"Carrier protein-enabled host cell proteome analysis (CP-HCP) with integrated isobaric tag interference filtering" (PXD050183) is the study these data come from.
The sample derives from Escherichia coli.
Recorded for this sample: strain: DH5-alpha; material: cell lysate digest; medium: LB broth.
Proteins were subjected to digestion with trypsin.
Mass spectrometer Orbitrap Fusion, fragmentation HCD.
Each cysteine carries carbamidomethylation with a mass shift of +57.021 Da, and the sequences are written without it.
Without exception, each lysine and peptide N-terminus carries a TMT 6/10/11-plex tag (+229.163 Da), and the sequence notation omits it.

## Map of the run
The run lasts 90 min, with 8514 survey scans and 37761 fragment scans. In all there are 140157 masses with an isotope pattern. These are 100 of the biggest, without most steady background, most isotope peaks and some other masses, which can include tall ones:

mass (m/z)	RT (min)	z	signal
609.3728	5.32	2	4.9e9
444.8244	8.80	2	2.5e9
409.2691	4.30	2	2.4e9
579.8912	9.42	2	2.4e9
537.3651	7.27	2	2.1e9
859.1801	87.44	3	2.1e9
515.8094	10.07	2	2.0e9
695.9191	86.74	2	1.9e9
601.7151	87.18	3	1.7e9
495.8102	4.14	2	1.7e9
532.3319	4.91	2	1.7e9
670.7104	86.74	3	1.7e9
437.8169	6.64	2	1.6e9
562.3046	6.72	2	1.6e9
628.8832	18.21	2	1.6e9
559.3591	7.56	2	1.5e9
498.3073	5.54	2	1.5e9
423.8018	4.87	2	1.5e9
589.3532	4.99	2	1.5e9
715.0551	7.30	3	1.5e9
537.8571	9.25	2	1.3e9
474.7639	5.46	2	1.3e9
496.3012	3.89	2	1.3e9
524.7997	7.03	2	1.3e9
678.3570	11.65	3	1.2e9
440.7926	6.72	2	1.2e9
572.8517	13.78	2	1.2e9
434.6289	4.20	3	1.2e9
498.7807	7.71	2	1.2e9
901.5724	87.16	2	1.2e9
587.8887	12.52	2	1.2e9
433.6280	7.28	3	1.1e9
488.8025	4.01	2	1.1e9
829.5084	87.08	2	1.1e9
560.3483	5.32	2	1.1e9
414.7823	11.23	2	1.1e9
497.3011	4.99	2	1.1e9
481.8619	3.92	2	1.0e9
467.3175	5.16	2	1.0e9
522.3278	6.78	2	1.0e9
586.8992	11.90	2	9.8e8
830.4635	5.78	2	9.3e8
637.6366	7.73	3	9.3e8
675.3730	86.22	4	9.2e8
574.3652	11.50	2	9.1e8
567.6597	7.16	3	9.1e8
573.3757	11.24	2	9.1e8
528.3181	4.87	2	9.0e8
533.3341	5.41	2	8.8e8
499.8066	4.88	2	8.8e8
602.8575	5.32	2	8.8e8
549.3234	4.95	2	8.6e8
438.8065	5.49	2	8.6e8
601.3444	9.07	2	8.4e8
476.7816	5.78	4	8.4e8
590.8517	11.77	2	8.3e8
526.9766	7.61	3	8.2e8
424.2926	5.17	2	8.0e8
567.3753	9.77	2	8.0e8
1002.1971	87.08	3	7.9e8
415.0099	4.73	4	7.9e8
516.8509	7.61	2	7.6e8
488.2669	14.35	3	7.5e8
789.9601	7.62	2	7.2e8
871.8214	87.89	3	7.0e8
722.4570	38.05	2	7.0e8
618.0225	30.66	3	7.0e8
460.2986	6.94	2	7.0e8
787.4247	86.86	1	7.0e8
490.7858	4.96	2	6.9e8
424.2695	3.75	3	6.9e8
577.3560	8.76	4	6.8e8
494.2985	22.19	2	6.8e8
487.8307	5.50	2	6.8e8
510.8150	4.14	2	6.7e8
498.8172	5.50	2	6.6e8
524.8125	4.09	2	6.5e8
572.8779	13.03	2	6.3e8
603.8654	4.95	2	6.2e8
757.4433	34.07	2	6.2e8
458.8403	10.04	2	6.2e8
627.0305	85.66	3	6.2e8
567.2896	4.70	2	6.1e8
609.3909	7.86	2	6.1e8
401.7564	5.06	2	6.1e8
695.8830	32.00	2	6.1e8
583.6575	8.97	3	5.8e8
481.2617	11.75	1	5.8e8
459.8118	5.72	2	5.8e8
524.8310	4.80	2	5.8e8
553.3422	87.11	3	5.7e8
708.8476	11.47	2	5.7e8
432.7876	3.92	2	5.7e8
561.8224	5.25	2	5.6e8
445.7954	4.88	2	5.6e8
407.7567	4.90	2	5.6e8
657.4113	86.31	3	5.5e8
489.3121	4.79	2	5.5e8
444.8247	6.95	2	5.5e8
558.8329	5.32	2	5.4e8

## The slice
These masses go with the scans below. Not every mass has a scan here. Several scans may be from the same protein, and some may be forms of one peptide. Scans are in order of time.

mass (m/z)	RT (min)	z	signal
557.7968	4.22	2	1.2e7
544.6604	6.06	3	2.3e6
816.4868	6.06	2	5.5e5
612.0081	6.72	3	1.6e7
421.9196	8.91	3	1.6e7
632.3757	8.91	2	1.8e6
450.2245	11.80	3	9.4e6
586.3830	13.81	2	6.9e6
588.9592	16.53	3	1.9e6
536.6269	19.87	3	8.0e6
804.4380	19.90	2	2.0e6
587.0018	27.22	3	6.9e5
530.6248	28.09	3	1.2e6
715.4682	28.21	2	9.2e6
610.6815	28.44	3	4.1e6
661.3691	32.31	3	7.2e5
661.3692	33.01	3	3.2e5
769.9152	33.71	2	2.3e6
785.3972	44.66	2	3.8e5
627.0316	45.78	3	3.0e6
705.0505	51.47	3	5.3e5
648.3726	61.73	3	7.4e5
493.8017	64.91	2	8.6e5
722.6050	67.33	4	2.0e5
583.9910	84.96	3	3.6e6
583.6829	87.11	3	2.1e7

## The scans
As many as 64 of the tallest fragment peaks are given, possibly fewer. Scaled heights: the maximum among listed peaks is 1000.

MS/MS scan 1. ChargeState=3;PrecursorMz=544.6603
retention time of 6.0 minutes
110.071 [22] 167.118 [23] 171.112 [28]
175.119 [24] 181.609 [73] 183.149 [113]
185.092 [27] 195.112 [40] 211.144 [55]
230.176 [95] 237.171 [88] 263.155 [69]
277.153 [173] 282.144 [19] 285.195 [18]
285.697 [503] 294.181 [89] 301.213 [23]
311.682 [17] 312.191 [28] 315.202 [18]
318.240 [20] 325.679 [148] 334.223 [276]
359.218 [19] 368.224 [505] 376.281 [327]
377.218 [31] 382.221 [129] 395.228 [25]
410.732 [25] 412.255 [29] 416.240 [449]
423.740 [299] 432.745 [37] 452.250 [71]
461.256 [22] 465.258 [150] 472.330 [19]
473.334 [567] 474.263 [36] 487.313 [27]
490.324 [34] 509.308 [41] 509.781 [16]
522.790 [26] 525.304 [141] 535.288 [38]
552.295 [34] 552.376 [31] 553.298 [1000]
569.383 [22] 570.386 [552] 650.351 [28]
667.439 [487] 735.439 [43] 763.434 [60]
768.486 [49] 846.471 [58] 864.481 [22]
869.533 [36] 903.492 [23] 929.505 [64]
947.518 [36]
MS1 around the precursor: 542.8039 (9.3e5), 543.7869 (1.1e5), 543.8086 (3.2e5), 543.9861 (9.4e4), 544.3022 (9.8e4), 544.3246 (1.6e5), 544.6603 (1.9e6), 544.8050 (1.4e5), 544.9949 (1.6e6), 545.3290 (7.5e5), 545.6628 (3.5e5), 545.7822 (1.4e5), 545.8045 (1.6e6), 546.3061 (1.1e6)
Best hit: ADHPLTTPPPK (99%)
Source protein: NADH-quinone oxidoreductase subunit C/D (nuoC, P33599)
Peak annotations:
m/z 553.298: b3+
m/z 473.334: y2+
m/z 570.386: y3+
m/z 285.697: y3++
m/z 667.439: y4+
m/z 416.240: b2+
m/z 376.281: y1+
m/z 423.740: b6-H2O++
m/z 334.223: y4++
m/z 277.153: b3++
m/z 325.679: b4++
m/z 525.304: a3+
m/z 382.221: b5++
m/z 183.149: PL-CO internal
m/z 237.171: y2++
m/z 763.434: b5+
m/z 846.471: b6-H2O+
m/z 211.144: PL internal
m/z 768.486: y5+
m/z 735.439: a5+
m/z 195.112: PP internal
m/z 535.288: b3-H2O+
m/z 432.745: b6++
m/z 474.263: b7-H2O++
m/z 869.533: y6+
m/z 947.518: b7-H2O+
m/z 552.376: y3-H2O+
m/z 650.351: b4+
m/z 522.790: b8-H2O++
m/z 167.118: PP-CO internal
m/z 301.213: b1+
m/z 864.481: b6+
m/z 110.071: imm H

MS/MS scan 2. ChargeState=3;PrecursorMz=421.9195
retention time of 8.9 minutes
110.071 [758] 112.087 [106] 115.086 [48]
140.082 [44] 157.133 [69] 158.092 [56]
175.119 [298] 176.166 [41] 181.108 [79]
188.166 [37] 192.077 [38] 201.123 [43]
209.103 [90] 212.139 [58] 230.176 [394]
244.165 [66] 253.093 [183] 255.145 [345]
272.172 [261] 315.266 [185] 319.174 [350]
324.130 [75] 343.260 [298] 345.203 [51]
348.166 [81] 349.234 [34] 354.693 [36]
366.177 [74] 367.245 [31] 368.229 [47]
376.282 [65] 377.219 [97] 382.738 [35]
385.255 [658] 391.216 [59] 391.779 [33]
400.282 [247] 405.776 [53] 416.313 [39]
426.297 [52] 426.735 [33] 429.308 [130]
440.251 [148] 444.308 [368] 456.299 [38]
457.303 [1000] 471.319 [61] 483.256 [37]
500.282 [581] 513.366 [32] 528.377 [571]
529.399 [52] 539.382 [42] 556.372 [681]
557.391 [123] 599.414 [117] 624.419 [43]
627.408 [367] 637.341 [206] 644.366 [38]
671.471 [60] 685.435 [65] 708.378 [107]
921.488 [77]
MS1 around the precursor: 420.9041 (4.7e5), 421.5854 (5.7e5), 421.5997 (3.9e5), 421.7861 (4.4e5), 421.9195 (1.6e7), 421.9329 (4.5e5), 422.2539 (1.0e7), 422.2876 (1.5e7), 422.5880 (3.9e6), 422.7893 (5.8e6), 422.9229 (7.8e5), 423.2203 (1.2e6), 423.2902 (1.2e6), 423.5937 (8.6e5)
Best hit: IGGVAHDLPR (99%)
Source protein: NADH-quinone oxidoreductase subunit C/D (nuoC, P33599)
Peak annotations:
m/z 110.071: imm H
m/z 385.255: y3+
m/z 500.282: y4+
m/z 627.408: b5+
m/z 319.174: y5++
m/z 255.145: y2-NH3+
m/z 175.119: y1+
m/z 272.172: y2+
m/z 637.341: y5+
m/z 253.093: HD internal
m/z 440.251: b7++
m/z 708.378: y6+
m/z 112.087: imm R-NH3
m/z 209.103: AH internal
m/z 181.108: AH-CO internal
m/z 921.488: y9+
m/z 324.130: AHD internal
m/z 366.177: HDL internal
m/z 158.092: y1-NH3+
m/z 368.229: y3-NH3+
m/z 483.256: y4-NH3+
m/z 354.693: y6++
m/z 382.738: b6++
m/z 367.245: y3-H2O+

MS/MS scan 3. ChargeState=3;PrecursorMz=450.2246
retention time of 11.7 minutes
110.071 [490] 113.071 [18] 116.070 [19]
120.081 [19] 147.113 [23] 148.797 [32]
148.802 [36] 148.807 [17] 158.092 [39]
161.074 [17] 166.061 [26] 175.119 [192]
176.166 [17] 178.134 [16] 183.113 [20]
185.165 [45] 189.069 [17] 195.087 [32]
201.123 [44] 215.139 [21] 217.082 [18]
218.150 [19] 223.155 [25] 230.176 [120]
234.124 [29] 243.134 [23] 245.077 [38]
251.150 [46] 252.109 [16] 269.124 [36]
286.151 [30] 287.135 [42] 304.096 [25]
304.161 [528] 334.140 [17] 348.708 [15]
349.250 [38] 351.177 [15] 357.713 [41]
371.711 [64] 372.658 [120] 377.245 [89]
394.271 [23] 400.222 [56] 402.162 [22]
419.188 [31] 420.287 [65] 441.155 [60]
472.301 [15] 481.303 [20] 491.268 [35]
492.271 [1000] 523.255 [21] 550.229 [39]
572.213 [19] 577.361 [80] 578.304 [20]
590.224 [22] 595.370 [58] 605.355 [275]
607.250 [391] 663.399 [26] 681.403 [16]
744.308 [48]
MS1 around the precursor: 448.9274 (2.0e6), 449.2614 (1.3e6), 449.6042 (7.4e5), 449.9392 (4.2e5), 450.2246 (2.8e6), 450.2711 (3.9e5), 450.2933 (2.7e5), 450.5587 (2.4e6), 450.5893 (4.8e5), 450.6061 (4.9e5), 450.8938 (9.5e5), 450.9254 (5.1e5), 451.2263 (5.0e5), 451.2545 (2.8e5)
Best hit: FDLHGMDER (99%)
Source protein: NADH-quinone oxidoreductase subunit C/D (nuoC, P33599)
Peak annotations:
m/z 304.161: y2+
m/z 110.071: imm H
m/z 607.250: y5+
m/z 605.355: b3+
m/z 175.119: y1+
m/z 372.658: y6++
m/z 577.361: a3+
m/z 371.711: b4++
m/z 441.155: HGMD internal
m/z 400.222: b5++
m/z 744.308: y6+
m/z 251.150: LH internal
m/z 287.135: y2-NH3+
m/z 158.092: y1-NH3+
m/z 550.229: y4+
m/z 245.077: DE internal
m/z 195.087: HG internal
m/z 419.188: y3+
m/z 286.151: y2-H2O+
m/z 223.155: LH-CO internal
m/z 304.096: GMD internal
m/z 402.162: y3-NH3+
m/z 590.224: y5-NH3+
m/z 523.255: b7++
m/z 120.081: imm F
m/z 217.082: DE-CO internal
m/z 161.074: GM-CO internal
m/z 189.069: GM internal

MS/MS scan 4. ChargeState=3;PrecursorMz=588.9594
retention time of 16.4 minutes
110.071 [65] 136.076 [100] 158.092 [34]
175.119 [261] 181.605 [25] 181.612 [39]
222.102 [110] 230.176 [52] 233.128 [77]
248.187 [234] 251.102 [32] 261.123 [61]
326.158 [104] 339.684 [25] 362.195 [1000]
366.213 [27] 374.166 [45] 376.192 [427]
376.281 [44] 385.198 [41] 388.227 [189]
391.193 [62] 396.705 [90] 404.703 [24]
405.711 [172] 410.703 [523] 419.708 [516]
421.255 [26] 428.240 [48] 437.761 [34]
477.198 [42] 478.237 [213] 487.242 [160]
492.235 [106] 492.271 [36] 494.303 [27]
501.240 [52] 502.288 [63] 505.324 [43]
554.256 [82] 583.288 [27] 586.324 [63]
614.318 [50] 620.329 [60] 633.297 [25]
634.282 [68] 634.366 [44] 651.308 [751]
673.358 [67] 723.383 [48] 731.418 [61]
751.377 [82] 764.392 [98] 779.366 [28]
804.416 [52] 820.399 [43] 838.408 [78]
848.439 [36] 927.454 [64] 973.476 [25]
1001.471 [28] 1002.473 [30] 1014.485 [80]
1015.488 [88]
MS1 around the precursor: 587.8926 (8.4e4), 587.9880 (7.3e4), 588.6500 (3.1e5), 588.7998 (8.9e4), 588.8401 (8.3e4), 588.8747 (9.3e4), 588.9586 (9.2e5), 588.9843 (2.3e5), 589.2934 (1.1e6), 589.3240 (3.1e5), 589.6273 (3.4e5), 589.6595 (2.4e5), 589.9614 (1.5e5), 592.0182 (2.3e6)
Best hit: Q[-17.0265]SWHSYIPYTDR (75%); something else (25%)
Source protein: NADH-quinone oxidoreductase subunit C/D (nuoC, P33599), if the peptide is right
Peak annotations:
m/z 651.308: y5+
m/z 410.703: b5-H2O++
m/z 419.708: b5++
m/z 376.192: b4++
m/z 175.119: y1+
m/z 492.235: b6-H2O++
m/z 326.158: y5++
m/z 136.076: imm Y
m/z 764.392: y6+
m/z 1015.488: y8+ iso1
m/z 554.256: y4+
m/z 751.377: b4+
m/z 1014.485: y8+
m/z 838.408: b5+
m/z 233.128: PY-CO internal
m/z 634.282: y5-NH3+
m/z 110.071: imm H
m/z 927.454: y7+
m/z 586.324: a3+
m/z 391.193: y3+
m/z 261.123: PY internal
m/z 501.240: b6++
m/z 614.318: b3+
m/z 723.383: a4+
m/z 428.240: b2+
m/z 374.166: y3-NH3+
m/z 820.399: b5-H2O+
m/z 477.198: PYTD internal
m/z 158.092: y1-NH3+
m/z 251.102: SY internal
m/z 1002.473: b6+ iso1
m/z 1001.471: b6+
m/z 583.288: precursor-NH3+++
m/z 973.476: a6+
m/z 633.297: y5-H2O+

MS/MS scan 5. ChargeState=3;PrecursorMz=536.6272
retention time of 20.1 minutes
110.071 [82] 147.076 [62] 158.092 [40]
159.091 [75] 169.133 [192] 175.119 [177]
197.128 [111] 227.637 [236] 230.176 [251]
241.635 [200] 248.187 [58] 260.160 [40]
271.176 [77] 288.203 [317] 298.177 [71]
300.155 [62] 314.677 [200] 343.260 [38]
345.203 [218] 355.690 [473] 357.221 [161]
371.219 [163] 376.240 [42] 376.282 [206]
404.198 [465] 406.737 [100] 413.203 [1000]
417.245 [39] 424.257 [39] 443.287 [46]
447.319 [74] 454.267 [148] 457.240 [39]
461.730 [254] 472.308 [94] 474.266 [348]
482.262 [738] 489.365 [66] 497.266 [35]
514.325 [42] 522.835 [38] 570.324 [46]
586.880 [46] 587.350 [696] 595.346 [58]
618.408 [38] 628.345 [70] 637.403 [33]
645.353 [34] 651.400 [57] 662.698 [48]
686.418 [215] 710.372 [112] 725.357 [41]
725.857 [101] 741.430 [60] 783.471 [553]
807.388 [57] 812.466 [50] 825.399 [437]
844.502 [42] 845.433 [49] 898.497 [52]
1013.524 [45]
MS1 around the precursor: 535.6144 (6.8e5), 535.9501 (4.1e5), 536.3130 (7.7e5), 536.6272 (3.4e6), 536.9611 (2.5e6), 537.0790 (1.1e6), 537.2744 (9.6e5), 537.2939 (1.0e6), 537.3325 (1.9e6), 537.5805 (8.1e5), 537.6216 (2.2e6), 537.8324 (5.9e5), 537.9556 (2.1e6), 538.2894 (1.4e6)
Best hit: DHLDDPVIGELR (99%)
Source protein: NADH-quinone oxidoreductase subunit C/D (nuoC, P33599)
Peak annotations:
m/z 413.203: b5++
m/z 482.262: b2+
m/z 587.350: y5+
m/z 783.471: y7+
m/z 355.690: b4++
m/z 404.198: b5-H2O++
m/z 825.399: b5+
m/z 474.266: y4+
m/z 288.203: y2+
m/z 461.730: b6++
m/z 345.203: b1+
m/z 686.418: y6+
m/z 241.635: b2++
m/z 169.133: PV-CO internal
m/z 175.119: y1+
m/z 454.267: a2+
m/z 710.372: b4+
m/z 197.128: PV internal
m/z 110.071: imm H
m/z 271.176: y2-NH3+
m/z 298.177: b3++
m/z 300.155: IGE internal
m/z 595.346: b3+
m/z 807.388: b5-H2O+
m/z 898.497: y8+
m/z 570.324: y5-NH3+
m/z 1013.524: y9+
m/z 158.092: y1-NH3+
m/z 457.240: y4-NH3+
m/z 417.245: y3+

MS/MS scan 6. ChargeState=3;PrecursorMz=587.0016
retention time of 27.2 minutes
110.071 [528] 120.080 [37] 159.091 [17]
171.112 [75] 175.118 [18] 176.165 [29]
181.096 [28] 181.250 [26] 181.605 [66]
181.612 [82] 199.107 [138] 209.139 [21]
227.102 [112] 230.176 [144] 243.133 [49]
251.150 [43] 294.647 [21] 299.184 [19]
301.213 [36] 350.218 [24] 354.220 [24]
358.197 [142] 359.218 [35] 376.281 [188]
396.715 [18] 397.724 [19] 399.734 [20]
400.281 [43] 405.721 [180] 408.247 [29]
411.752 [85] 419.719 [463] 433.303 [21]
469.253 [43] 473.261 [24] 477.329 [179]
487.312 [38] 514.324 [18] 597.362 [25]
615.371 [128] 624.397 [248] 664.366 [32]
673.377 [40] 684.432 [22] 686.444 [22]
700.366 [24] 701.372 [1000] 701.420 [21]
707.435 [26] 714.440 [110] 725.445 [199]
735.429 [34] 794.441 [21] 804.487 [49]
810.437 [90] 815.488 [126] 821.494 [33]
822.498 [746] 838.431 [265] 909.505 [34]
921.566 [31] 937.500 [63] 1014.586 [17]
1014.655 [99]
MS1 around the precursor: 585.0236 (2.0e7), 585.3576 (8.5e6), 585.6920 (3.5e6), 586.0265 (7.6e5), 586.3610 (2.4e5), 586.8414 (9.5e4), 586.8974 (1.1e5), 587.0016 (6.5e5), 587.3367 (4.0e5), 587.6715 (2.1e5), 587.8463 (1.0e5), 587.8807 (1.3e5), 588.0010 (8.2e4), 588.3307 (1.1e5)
Best hit: ENDLHVPTFTK (99%)
Source protein: NADH-quinone oxidoreductase subunit C/D (nuoC, P33599)
Peak annotations:
m/z 701.372: b4+
m/z 822.498: y5+
m/z 110.071: imm H
m/z 419.719: b5++
m/z 838.431: b5+
m/z 624.397: y3+
m/z 725.445: y4+
m/z 376.281: y1+
m/z 477.329: y2+
m/z 199.107: PT internal
m/z 810.437: a5+
m/z 411.752: y5++
m/z 171.112: PT-CO internal
m/z 937.500: b6+
m/z 804.487: y5-H2O+
m/z 251.150: LH internal
m/z 469.253: b6++
m/z 673.377: a4+
m/z 120.080: imm F
m/z 359.218: b1+
m/z 909.505: a6+
m/z 921.566: y6+
m/z 181.096: PT-H2O internal
m/z 707.435: y4-H2O+
m/z 354.220: y4-H2O++
m/z 350.218: LHV internal
m/z 473.261: b2+

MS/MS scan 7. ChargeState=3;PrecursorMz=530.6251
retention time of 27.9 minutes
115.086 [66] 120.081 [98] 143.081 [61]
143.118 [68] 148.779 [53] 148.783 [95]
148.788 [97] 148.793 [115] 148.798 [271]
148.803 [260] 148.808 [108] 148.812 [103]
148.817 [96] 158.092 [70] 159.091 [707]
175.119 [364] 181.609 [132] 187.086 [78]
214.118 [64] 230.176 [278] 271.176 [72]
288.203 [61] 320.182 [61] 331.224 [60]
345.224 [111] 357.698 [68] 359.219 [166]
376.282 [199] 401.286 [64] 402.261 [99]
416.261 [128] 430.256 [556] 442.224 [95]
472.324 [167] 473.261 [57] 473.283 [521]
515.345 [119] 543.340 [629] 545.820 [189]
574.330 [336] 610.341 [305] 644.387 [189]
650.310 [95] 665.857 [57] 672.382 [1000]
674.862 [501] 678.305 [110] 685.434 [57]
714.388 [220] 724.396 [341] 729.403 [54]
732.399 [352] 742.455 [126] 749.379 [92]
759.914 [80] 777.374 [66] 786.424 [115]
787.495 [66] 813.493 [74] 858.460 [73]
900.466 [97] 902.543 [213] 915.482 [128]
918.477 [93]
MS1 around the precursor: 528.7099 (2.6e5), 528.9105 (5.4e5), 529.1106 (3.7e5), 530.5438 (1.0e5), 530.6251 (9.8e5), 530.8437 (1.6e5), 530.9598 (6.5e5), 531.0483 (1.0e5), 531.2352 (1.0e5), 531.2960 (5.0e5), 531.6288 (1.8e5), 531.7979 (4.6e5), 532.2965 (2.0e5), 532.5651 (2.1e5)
Best hit: EALEWGTTGAGLR (99%)
Source protein: NADH-quinone oxidoreductase subunit C/D (nuoC, P33599)
Peak annotations:
m/z 672.382: b4+
m/z 159.091: imm W
m/z 543.340: b3+
m/z 473.283: y5+
m/z 175.119: y1+
m/z 732.399: y8+
m/z 574.330: y6+
m/z 714.388: y8-H2O+
m/z 416.261: y4+
m/z 915.482: b6+
m/z 515.345: a3+
m/z 345.224: y3+
m/z 900.466: y9-H2O+
m/z 918.477: y9+
m/z 858.460: b5+
m/z 271.176: y2-NH3+
m/z 158.092: y1-NH3+
m/z 357.698: y8-H2O++
m/z 288.203: y2+

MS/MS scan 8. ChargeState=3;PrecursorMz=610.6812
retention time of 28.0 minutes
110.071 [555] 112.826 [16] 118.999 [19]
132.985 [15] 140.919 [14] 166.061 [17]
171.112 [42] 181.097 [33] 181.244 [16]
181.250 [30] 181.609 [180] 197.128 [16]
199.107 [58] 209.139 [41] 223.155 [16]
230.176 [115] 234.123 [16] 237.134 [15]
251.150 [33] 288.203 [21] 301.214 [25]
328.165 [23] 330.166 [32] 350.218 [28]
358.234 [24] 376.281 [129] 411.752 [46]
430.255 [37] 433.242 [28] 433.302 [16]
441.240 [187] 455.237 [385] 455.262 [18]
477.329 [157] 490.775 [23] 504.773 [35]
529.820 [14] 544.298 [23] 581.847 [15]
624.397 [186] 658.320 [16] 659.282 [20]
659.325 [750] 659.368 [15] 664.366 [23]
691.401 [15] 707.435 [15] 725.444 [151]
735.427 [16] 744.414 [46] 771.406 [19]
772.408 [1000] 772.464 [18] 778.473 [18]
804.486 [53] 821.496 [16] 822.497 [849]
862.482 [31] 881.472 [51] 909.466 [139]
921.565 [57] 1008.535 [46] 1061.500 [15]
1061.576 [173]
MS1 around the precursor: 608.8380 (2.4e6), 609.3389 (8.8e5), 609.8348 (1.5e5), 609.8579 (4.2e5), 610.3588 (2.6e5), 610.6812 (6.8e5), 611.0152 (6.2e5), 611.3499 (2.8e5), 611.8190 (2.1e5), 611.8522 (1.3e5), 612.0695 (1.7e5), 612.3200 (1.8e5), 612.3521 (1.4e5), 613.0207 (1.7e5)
Against scan 6, the neutral mass is about 71.04 Da heavier. Recurring here: scan 6's y1+, y2+, y3+, y4+, y5+, y5++ and y6+. Moved by the same mass, divided by the ion's charge: that scan's b1+ to 430.255 (b2+ here), b2+ to 544.298 (b3+ here), b4+ to 772.408 (b5+ here), b5+ to 909.466 (b6+ here), b5++ to 455.237 (b6++ here).
Best hit: AENDLHVPTFTK (99%)
Source protein: NADH-quinone oxidoreductase subunit C/D (nuoC, P33599)
Peak annotations:
m/z 772.408: b5+
m/z 822.497: y5+
m/z 659.325: b4+
m/z 110.071: imm H
m/z 455.237: b6++
m/z 624.397: y3+
m/z 477.329: y2+
m/z 725.444: y4+
m/z 909.466: b6+
m/z 376.281: y1+
m/z 199.107: PT internal
m/z 921.565: y6+
m/z 804.486: y5-H2O+
m/z 881.472: a6+
m/z 411.752: y5++
m/z 744.414: a5+
m/z 1008.535: b7+
m/z 171.112: PT-CO internal
m/z 209.139: HV-CO internal
m/z 430.255: b2+
m/z 504.773: b7++
m/z 251.150: LH internal
m/z 181.097: PT-H2O internal
m/z 301.214: b1+
m/z 544.298: b3+
m/z 223.155: LH-CO internal
m/z 197.128: VP internal
m/z 707.435: y4-H2O+
m/z 237.134: HV internal
m/z 529.820: y7++

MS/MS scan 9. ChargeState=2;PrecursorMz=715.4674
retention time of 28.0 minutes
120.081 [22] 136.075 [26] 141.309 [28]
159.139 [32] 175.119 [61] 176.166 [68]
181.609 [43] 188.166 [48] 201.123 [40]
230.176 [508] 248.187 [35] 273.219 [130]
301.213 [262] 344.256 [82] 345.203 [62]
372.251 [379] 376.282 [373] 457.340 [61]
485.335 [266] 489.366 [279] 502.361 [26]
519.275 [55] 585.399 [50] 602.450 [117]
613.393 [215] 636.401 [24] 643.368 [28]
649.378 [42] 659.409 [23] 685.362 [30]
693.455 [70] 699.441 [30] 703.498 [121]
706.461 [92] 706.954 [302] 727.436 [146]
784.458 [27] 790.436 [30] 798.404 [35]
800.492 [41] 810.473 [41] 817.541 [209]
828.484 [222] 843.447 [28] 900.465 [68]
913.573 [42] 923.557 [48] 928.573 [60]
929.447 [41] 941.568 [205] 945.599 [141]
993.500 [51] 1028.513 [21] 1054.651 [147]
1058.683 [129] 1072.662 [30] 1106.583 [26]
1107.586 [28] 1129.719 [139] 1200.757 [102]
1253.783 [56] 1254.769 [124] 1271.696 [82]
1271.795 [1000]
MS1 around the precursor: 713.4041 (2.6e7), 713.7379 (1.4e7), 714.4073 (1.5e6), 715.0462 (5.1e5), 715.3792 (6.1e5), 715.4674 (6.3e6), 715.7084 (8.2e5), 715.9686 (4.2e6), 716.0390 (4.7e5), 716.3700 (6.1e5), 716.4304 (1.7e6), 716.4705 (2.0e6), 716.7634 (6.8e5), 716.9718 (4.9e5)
Best hit: AALQNTILK (99%)
Source protein: NADH-quinone oxidoreductase subunit C/D (nuoC, P33599)
Peak annotations:
m/z 372.251: b2+
m/z 376.282: y1+
m/z 706.954: precursor-NH3++
m/z 489.366: y2+
m/z 485.335: b3+
m/z 301.213: b1+
m/z 828.484: b6+
m/z 613.393: b4+
m/z 817.541: y5+
m/z 941.568: b7+
m/z 1054.651: b8+
m/z 727.436: b5+
m/z 945.599: y6+
m/z 1129.719: y8+
m/z 273.219: a1+
m/z 1058.683: y7+
m/z 703.498: y4+
m/z 602.450: y3+
m/z 706.461: precursor-H2O++
m/z 344.256: a2+
m/z 457.340: a3+
m/z 928.573: y6-NH3+
m/z 585.399: a4+
m/z 923.557: b7-H2O+
m/z 913.573: a7+
m/z 810.473: b6-H2O+
m/z 800.492: a6+
m/z 699.441: a5+

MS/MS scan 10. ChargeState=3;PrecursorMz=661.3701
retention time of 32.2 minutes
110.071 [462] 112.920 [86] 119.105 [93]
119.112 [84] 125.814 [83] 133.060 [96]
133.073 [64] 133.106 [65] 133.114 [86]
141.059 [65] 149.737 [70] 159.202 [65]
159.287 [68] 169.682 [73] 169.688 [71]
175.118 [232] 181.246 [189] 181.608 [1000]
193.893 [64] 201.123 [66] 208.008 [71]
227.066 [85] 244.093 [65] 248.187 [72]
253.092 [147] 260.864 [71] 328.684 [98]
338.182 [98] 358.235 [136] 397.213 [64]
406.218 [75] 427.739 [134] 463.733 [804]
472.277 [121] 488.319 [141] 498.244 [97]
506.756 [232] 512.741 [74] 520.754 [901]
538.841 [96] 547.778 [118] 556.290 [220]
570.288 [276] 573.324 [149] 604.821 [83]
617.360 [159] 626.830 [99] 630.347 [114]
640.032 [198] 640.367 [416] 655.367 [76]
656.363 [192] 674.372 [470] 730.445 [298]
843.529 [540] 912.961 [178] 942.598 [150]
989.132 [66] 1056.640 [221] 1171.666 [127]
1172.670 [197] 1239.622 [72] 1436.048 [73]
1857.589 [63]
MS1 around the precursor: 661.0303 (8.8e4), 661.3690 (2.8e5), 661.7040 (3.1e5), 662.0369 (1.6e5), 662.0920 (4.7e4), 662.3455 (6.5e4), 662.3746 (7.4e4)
Best hit: QNTTHDNVILELTVR (99%)
Source protein: Acetolactate synthase isozyme 1 small subunit (ilvN, P0ADG0)
Peak annotations:
m/z 520.754: b7++
m/z 463.733: b6++
m/z 843.529: y7+
m/z 674.372: b4+
m/z 110.071: imm H
m/z 730.445: y6+
m/z 570.288: b8++
m/z 175.118: y1+
m/z 1056.640: y9+
m/z 556.290: b3-NH3+
m/z 656.363: b4-H2O+
m/z 617.360: y5+
m/z 942.598: y8+
m/z 573.324: b3+
m/z 253.092: HD internal
m/z 488.319: y4+
m/z 358.235: b1+
m/z 1171.666: y10+
m/z 472.277: b2+
m/z 626.830: b9++
m/z 655.367: precursor-H2O+++
m/z 406.218: b5++
m/z 201.123: TV internal
m/z 397.213: b5-H2O++

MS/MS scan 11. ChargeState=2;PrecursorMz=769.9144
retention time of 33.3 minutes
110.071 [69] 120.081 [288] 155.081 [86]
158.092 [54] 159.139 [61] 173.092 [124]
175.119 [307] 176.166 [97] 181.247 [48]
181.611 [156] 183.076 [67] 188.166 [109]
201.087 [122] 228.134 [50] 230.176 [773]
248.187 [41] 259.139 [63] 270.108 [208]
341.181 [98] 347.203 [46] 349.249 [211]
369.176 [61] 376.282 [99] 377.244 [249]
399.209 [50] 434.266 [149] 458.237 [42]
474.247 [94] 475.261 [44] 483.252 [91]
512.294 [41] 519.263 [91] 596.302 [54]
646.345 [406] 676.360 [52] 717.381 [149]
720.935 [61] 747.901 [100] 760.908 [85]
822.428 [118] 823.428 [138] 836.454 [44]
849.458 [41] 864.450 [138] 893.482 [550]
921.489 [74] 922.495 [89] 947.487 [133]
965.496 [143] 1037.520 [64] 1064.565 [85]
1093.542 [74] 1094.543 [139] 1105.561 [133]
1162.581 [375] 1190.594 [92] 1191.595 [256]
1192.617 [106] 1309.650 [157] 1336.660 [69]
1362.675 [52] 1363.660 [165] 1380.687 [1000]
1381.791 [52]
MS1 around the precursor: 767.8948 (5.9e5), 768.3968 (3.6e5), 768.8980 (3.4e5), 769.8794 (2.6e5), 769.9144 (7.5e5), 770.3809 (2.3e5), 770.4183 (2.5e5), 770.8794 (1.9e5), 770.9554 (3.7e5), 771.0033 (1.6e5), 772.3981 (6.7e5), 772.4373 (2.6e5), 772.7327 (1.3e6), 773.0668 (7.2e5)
Best hit: FGPDAFTVQATR (99%)
Source protein: NADH-quinone oxidoreductase subunit C/D (nuoC, P33599)
Peak annotations:
m/z 893.482: y8+
m/z 646.345: b4+
m/z 1162.581: y11+
m/z 175.119: y1+
m/z 120.081: imm F
m/z 377.244: b1+
m/z 349.249: a1+
m/z 270.108: GPD internal
m/z 717.381: b5+
m/z 434.266: b2+
m/z 965.496: b7+
m/z 864.450: b6+
m/z 1105.561: y10+
m/z 947.487: b7-H2O+
m/z 173.092: AT internal
m/z 1192.617: b9+
m/z 155.081: GP internal
m/z 760.908: precursor-H2O++
m/z 1064.565: b8+
m/z 259.139: y2-NH3+
m/z 158.092: y1-NH3+
m/z 228.134: VQ internal
m/z 347.203: y3+
m/z 836.454: a6+
m/z 475.261: y4+
m/z 458.237: y4-NH3+

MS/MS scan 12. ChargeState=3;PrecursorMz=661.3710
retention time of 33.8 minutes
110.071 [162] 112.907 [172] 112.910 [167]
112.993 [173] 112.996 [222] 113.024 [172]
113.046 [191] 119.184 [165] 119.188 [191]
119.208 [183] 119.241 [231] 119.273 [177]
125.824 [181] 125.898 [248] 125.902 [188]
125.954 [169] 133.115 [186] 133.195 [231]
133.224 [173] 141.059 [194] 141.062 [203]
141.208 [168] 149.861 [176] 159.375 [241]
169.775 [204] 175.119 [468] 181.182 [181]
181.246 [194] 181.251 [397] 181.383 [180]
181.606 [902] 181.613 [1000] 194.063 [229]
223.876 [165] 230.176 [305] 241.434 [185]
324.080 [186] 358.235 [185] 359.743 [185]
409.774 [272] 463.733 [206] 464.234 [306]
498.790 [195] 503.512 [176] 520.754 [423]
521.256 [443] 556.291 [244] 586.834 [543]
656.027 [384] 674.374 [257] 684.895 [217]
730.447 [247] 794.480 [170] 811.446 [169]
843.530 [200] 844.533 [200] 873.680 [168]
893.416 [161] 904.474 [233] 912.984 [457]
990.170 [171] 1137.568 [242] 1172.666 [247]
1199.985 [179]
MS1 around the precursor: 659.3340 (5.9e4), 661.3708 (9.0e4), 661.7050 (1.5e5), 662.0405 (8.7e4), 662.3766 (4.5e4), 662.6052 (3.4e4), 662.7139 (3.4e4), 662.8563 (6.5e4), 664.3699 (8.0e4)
Same precursor as scan 10, but 2 min later. Shared peaks include scan 10's b1+, b4+, b6++, b7++, y1+, y6+ and y7+.
Best hit: QNTTHDNVILELTVR (98%)
Source protein: Acetolactate synthase isozyme 1 small subunit (ilvN, P0ADG0)
Peak annotations:
m/z 175.119: y1+
m/z 521.256: b7++ iso1
m/z 520.754: b7++
m/z 674.374: b4+
m/z 730.447: y6+
m/z 556.291: b3-NH3+
m/z 904.474: b14++
m/z 463.733: b6++
m/z 844.533: y7+ iso1
m/z 843.530: y7+
m/z 358.235: b1+
m/z 110.071: imm H

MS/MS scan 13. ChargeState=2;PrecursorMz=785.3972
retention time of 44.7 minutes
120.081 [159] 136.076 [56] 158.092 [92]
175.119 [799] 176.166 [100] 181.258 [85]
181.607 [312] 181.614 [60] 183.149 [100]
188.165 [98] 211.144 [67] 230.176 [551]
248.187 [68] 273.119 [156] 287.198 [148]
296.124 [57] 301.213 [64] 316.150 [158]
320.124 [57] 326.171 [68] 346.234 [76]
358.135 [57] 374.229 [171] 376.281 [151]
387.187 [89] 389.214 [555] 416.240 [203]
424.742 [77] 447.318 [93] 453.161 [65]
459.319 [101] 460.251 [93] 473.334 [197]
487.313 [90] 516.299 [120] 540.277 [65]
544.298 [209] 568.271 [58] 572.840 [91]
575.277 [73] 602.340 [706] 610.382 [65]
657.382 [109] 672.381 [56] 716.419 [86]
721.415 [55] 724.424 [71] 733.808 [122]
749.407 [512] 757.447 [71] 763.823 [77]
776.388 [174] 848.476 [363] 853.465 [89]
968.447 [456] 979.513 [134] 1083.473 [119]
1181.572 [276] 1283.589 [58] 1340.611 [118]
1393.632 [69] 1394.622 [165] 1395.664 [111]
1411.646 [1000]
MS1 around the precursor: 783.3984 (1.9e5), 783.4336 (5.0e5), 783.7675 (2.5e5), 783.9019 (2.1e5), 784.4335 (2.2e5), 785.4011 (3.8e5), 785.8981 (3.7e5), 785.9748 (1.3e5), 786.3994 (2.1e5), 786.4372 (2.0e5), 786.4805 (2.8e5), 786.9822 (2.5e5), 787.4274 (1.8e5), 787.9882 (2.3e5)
Best hit: GSIDFVMSDVDR (99%)
Source protein: NADH-quinone oxidoreductase subunit C/D (nuoC, P33599)
Peak annotations:
m/z 175.119: y1+
m/z 602.340: b4+
m/z 389.214: y3+
m/z 749.407: b5+
m/z 968.447: y8+
m/z 848.476: b6+
m/z 1181.572: b9+
m/z 776.388: precursor-H2O++
m/z 374.229: b2+
m/z 120.081: imm F
m/z 316.150: SID internal
m/z 273.119: y2-NH3+
m/z 979.513: b7+
m/z 1083.473: y9+
m/z 1395.664: b11+
m/z 459.319: a3+
m/z 158.092: y1-NH3+
m/z 487.313: b3+
m/z 346.234: a2+
m/z 1283.589: y11+

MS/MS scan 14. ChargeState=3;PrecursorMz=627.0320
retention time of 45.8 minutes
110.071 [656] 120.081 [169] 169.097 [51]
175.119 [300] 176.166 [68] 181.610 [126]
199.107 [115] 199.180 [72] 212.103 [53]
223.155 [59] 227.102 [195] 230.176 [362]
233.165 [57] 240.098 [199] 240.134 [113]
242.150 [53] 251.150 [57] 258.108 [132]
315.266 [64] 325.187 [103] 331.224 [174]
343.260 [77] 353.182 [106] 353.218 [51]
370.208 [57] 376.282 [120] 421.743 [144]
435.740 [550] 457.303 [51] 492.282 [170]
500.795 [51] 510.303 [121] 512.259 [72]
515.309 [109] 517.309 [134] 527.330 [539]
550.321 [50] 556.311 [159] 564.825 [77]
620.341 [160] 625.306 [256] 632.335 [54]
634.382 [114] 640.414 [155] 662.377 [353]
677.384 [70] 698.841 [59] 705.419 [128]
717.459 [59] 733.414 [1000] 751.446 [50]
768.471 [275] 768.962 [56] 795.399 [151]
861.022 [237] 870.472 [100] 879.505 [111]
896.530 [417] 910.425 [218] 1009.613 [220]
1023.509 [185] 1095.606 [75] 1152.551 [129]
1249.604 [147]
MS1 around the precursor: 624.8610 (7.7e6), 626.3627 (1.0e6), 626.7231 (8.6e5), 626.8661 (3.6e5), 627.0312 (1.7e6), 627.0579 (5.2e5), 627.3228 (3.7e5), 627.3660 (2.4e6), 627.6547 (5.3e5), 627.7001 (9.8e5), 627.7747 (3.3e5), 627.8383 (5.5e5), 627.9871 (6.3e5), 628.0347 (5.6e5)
Best hit: TPSFAHLQQIPAAIR (99%)
Source protein: NADH-quinone oxidoreductase subunit C/D (nuoC, P33599)
Peak annotations:
m/z 733.414: b5+
m/z 110.071: imm H
m/z 435.740: b6++
m/z 527.330: y5+
m/z 896.530: y8+
m/z 662.377: b4+
m/z 175.119: y1+
m/z 768.471: y7+
m/z 1009.613: y9+
m/z 331.224: b1+
m/z 492.282: b7++
m/z 120.081: imm F
m/z 620.341: b9++
m/z 556.311: b8++
m/z 640.414: y6+
m/z 705.419: a5+
m/z 510.303: y5-NH3+
m/z 634.382: a4+
m/z 240.134: PAA internal
m/z 879.505: y8-NH3+
m/z 515.309: b3+
m/z 870.472: b6+
m/z 223.155: HL-CO internal
m/z 370.208: LQQ internal
m/z 251.150: HL internal
m/z 242.150: LQ internal
m/z 353.218: IPAA internal
m/z 169.097: PA internal
m/z 751.446: y7-NH3+

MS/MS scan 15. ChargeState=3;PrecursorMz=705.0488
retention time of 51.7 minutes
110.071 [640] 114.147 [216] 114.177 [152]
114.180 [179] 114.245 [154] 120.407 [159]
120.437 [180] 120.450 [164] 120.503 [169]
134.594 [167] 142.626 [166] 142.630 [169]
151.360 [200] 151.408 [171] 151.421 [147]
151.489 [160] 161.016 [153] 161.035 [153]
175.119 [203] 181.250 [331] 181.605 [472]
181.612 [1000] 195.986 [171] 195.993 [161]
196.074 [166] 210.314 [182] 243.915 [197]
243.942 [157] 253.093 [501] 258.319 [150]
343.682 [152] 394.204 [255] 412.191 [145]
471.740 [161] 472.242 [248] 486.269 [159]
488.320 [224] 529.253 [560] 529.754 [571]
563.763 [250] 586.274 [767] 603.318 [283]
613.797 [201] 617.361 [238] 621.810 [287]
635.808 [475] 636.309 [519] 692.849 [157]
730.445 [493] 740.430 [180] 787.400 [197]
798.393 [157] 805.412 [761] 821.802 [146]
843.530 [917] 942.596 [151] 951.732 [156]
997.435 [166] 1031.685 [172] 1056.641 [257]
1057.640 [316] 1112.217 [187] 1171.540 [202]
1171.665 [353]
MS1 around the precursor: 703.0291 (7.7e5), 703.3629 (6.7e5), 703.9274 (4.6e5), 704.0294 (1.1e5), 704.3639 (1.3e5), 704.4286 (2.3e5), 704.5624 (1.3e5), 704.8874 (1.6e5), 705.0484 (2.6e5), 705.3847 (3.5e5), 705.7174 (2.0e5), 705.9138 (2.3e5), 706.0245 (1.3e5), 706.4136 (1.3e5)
Against scan 12, the neutral mass is about 131.03 Da heavier. The peaks in common include that scan's y1+, y6+ and y7+. Shifted by that mass, divided by the ion's charge: that scan's b4+ to 805.412 (b5+ here), b6++ to 529.253 (b7++ here), b7++ to 586.274 (b8++ here).
Best hit: MQNTTHDNVILELTVR (99%)
Source protein: Acetolactate synthase isozyme 1 small subunit (ilvN, P0ADG0)
Peak annotations:
m/z 843.530: y7+
m/z 586.274: b8++
m/z 805.412: b5+
m/z 110.071: imm H
m/z 529.754: b7++ iso1
m/z 529.253: b7++
m/z 636.309: b9++ iso1
m/z 253.093: HD internal
m/z 730.445: y6+
m/z 635.808: b9++
m/z 1171.665: y10+
m/z 1057.640: y9+ iso1
m/z 603.318: b3+
m/z 1056.641: y9+
m/z 472.242: b2-NH3+
m/z 617.361: y5+
m/z 488.320: y4+
m/z 175.119: y1+
m/z 1171.540: b8+
m/z 787.400: b5-H2O+
m/z 471.740: b6++
m/z 942.596: y8+

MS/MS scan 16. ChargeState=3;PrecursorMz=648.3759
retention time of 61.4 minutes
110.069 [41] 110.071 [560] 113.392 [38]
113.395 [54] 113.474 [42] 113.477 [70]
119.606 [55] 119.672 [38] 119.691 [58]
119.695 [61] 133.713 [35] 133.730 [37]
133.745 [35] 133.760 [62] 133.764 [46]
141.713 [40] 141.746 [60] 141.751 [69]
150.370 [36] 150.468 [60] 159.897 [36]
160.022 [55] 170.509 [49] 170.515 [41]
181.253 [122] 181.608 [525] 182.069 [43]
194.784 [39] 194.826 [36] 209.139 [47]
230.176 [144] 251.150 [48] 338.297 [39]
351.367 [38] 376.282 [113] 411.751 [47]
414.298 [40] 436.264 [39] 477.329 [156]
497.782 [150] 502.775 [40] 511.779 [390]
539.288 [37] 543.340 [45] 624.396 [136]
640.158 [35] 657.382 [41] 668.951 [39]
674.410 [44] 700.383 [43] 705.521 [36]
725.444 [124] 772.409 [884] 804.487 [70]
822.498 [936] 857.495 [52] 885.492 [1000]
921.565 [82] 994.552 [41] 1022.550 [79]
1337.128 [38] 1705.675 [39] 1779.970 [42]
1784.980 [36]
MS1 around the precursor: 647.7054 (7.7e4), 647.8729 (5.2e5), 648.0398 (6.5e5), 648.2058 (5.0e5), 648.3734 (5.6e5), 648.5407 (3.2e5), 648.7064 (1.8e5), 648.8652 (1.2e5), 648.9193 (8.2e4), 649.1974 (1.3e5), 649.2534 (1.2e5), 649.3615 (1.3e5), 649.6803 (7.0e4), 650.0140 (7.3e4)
Relative to scan 8, this peptide measures about 113.08 Da heavier. Recurring here: that scan's y1+, y2+, y3+, y4+, y5+, y5++ and y6+. Moved by the same mass: scan 8's b1+ to 414.298 (b2+ here), b2+ to 543.340 (b3+ here), b3+ to 657.382 (b4+ here), b4+ to 772.409 (b5+ here), b5+ to 885.492 (b6+ here).
Best hit: LAENDLHVPTFTK (99%)
Source protein: NADH-quinone oxidoreductase subunit C/D (nuoC, P33599)
Peak annotations:
m/z 885.492: b6+
m/z 822.498: y5+
m/z 772.409: b5+
m/z 110.071: imm H
m/z 511.779: b7++
m/z 477.329: y2+
m/z 624.396: y3+
m/z 725.444: y4+
m/z 376.282: y1+
m/z 921.565: y6+
m/z 1022.550: b7+
m/z 804.487: y5-H2O+
m/z 857.495: a6+
m/z 251.150: LH internal
m/z 411.751: y5++
m/z 543.340: b3+
m/z 994.552: a7+
m/z 657.382: b4+
m/z 414.298: b2+
m/z 502.775: b7-H2O++

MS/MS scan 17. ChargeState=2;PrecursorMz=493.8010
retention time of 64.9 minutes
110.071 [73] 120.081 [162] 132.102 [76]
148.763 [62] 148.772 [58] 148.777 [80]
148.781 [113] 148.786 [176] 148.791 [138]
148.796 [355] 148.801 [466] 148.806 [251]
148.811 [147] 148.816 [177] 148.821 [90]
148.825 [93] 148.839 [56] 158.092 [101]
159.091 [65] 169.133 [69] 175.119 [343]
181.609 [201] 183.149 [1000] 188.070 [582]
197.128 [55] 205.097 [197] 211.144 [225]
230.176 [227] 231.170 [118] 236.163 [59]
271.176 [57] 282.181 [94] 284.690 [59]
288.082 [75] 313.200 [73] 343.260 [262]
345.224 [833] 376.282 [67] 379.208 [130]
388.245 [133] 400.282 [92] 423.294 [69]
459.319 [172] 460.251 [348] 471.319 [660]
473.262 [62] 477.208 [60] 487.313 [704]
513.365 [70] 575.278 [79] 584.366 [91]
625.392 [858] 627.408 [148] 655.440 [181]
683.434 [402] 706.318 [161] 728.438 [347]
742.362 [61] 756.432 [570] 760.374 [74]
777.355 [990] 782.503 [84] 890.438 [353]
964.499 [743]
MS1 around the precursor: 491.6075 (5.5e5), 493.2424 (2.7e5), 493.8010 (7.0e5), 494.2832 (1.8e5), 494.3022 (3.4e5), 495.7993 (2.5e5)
Best hit: TGVPVVW (55%); something else (45%)
Source protein: NADH-quinone oxidoreductase subunit C/D (nuoC, P33599), if the peptide is right
Peak annotations:
m/z 487.313: b3+
m/z 683.434: b5+
m/z 205.097: y1+
m/z 655.440: a5+
m/z 459.319: a3+
m/z 388.245: b2+
m/z 584.366: b4+
m/z 782.503: b6+
m/z 159.091: imm W

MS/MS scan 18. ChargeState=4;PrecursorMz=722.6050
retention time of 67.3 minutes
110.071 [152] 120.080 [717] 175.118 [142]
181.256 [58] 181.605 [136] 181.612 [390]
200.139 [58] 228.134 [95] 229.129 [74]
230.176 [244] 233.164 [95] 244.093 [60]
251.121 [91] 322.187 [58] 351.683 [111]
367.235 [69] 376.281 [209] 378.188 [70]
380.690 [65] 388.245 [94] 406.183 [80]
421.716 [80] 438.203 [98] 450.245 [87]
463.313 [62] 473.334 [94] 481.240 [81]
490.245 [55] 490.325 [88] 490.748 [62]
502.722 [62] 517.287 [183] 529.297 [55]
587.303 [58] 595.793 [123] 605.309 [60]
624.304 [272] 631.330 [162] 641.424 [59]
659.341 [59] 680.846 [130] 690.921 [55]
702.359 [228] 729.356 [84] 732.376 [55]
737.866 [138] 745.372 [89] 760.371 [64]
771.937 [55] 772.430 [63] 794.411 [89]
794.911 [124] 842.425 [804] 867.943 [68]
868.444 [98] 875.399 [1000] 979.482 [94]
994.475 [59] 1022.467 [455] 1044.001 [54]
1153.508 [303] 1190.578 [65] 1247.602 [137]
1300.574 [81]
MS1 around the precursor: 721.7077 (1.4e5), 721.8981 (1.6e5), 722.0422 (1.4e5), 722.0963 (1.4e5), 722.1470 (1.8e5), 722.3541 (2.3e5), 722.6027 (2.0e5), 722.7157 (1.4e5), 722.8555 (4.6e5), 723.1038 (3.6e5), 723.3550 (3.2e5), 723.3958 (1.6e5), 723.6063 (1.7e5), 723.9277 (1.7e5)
Best hit: GTENEDFMFLNLGPNHPSAHGAFR (99%)
Source protein: NADH-quinone oxidoreductase subunit C/D (nuoC, P33599)
Peak annotations:
m/z 875.399: b6+
m/z 842.425: y8+
m/z 120.080: imm F
m/z 1022.467: b7+
m/z 1153.508: b8+
m/z 624.304: y12++
m/z 631.330: b4+
m/z 110.071: imm H
m/z 175.118: y1+
m/z 737.866: y14++
m/z 1247.602: y12+
m/z 680.846: y13++
m/z 794.911: y15++ iso1
m/z 595.793: y11++
m/z 868.444: y16++ iso1
m/z 228.134: LN internal
m/z 979.482: y9+
m/z 745.372: y7+
m/z 794.411: y15++
m/z 450.245: y4+
m/z 729.356: y14-NH3++
m/z 481.240: y9-H2O++
m/z 1300.574: b9+
m/z 421.716: y8++
m/z 406.183: GPNH internal
m/z 867.943: y16++
m/z 1190.578: y11+
m/z 760.371: b5+
m/z 490.748: y9++ iso1
m/z 244.093: EN internal
m/z 200.139: LN-CO internal
m/z 587.303: y5+
m/z 322.187: y2+
m/z 490.245: y9++
m/z 732.376: a5+

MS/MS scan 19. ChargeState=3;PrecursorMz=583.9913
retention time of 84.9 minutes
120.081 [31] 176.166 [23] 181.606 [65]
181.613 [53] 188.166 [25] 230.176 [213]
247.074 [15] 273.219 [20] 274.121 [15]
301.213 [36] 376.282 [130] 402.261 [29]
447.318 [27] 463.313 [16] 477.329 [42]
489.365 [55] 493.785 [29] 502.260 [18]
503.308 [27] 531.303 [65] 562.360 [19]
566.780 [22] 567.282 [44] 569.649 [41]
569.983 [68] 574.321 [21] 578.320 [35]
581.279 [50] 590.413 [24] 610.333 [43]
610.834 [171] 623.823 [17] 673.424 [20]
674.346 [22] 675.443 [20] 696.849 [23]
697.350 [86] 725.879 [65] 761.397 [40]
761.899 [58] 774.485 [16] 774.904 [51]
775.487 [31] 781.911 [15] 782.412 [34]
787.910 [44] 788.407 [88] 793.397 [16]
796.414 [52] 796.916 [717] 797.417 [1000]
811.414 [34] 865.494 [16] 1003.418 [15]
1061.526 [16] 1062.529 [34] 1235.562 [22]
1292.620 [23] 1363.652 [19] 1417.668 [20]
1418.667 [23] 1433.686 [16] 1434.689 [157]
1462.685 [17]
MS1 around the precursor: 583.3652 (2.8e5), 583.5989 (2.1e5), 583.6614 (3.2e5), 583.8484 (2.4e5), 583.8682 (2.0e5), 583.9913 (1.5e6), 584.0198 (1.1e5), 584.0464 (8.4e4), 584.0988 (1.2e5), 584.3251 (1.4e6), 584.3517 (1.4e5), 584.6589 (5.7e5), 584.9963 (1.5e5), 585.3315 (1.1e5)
Best hit: ATEFSPFELTK with a sodium ion in place of a proton (+21.982 Da) (unlocalised) (40%); something else (60%)
Source protein: NADH-quinone oxidoreductase subunit C/D (nuoC, P33599), if the peptide is right
Peak annotations:
m/z 376.282: y1+
m/z 531.303: b3+
m/z 610.333: y8++
m/z 477.329: y2+
m/z 301.213: b1+
m/z 578.320: precursor-NH3+++
m/z 120.081: imm F
m/z 402.261: b2+
m/z 503.308: a3+
m/z 590.413: y3+
m/z 273.219: a1+

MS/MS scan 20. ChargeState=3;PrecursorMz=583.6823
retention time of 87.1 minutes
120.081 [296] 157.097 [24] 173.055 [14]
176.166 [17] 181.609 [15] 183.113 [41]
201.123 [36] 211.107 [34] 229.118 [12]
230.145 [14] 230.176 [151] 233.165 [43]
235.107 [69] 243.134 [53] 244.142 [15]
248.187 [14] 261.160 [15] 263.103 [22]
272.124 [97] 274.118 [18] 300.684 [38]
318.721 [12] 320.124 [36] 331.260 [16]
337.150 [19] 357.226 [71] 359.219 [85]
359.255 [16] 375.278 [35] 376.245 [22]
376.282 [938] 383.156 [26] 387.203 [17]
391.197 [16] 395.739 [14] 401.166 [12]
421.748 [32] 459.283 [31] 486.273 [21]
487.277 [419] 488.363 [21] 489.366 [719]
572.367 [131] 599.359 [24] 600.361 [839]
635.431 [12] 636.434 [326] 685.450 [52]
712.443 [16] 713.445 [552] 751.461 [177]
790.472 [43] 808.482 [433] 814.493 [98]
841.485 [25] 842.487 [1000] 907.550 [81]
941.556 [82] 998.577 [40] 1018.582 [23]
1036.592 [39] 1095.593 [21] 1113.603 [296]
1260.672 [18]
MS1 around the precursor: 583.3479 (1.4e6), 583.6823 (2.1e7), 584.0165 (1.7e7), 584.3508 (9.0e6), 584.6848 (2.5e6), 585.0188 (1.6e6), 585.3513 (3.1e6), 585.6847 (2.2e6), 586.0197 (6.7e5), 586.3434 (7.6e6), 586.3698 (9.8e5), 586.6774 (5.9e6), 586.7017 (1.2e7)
Best hit: EQLLEVGDFLK (99%)
Source protein: NADH-quinone oxidoreductase subunit C/D (nuoC, P33599)
Peak annotations:
m/z 842.487: b5+
m/z 376.282: y1+
m/z 600.361: b3+
m/z 489.366: y2+
m/z 713.445: b4+
m/z 808.482: y5+
m/z 487.277: b2+
m/z 636.434: y3+
m/z 120.081: imm F
m/z 1113.603: b8+
m/z 751.461: y4+
m/z 572.367: a3+
m/z 814.493: a5+
m/z 272.124: VGD internal
m/z 359.219: b1+
m/z 941.556: b6+
m/z 907.550: y6+
m/z 235.107: DF-CO internal
m/z 243.134: LE internal
m/z 685.450: a4+
m/z 233.165: FL-CO internal
m/z 790.472: y5-H2O+
m/z 998.577: b7+
m/z 1036.592: y7+
m/z 201.123: EV-CO internal
m/z 320.124: GDF internal
m/z 211.107: EV-H2O internal
m/z 459.283: a2+
m/z 157.097: VG internal
m/z 1018.582: y7-H2O+
m/z 263.103: DF internal
m/z 1095.593: b8-H2O+
m/z 1260.672: b9+
m/z 359.255: y1-NH3+
m/z 261.160: FL internal
m/z 173.055: GD internal
m/z 395.739: y5-H2O++
m/z 318.721: y3++
m/z 229.118: EV internal

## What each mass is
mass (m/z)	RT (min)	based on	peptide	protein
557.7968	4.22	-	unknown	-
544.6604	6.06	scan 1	ADHPLTTPPPK	nuoC
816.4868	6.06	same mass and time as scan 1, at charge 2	ADHPLTTPPPK	nuoC
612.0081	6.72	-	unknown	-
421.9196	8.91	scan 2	IGGVAHDLPR	nuoC
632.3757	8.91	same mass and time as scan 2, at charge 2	IGGVAHDLPR	nuoC
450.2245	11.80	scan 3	FDLHGMDER	nuoC
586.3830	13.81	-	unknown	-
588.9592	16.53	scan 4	Q[-17.0265]SWHSYIPYTDR (uncertain)	nuoC, if the peptide is right
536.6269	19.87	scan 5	DHLDDPVIGELR	nuoC
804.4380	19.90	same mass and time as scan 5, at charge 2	DHLDDPVIGELR	nuoC
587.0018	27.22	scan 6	ENDLHVPTFTK	nuoC
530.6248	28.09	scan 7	EALEWGTTGAGLR	nuoC
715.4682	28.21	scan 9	AALQNTILK	nuoC
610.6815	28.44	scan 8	AENDLHVPTFTK	nuoC
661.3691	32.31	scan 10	QNTTHDNVILELTVR	ilvN
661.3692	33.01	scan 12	QNTTHDNVILELTVR	ilvN
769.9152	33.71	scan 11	FGPDAFTVQATR	nuoC
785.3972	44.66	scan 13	GSIDFVMSDVDR	nuoC
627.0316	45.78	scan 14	TPSFAHLQQIPAAIR	nuoC
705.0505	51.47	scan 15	MQNTTHDNVILELTVR	ilvN
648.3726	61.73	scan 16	LAENDLHVPTFTK	nuoC
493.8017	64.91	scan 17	TGVPVVW (uncertain)	nuoC, if the peptide is right
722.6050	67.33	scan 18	GTENEDFMFLNLGPNHPSAHGAFR	nuoC
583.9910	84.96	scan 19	ATEFSPFELTK + a sodium ion in place of a proton (+21.982 Da) (site open) (only a guess)	nuoC, if the peptide is right
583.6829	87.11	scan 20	EQLLEVGDFLK	nuoC

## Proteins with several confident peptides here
- Scans 1, 2, 3, 5, 6, 7, 8, 9, 11, 13, 14, 16, 18 and 20: 14 peptides of NADH-quinone oxidoreductase subunit C/D (nuoC, P33599). These scans cover residues 15-26, 29-40, 51-61, 71-79, 113-125, 205-228, 361-370, 393-401, 414-426, 491-501, 559-573 and 585-596 of its 596 residues. Scans 4, 17 and 19 may belong here too.
- Scans 10, 12 and 15: 2 peptides of Acetolactate synthase isozyme 1 small subunit (ilvN, P0ADG0). These scans cover residues 1-16 of its 96 residues.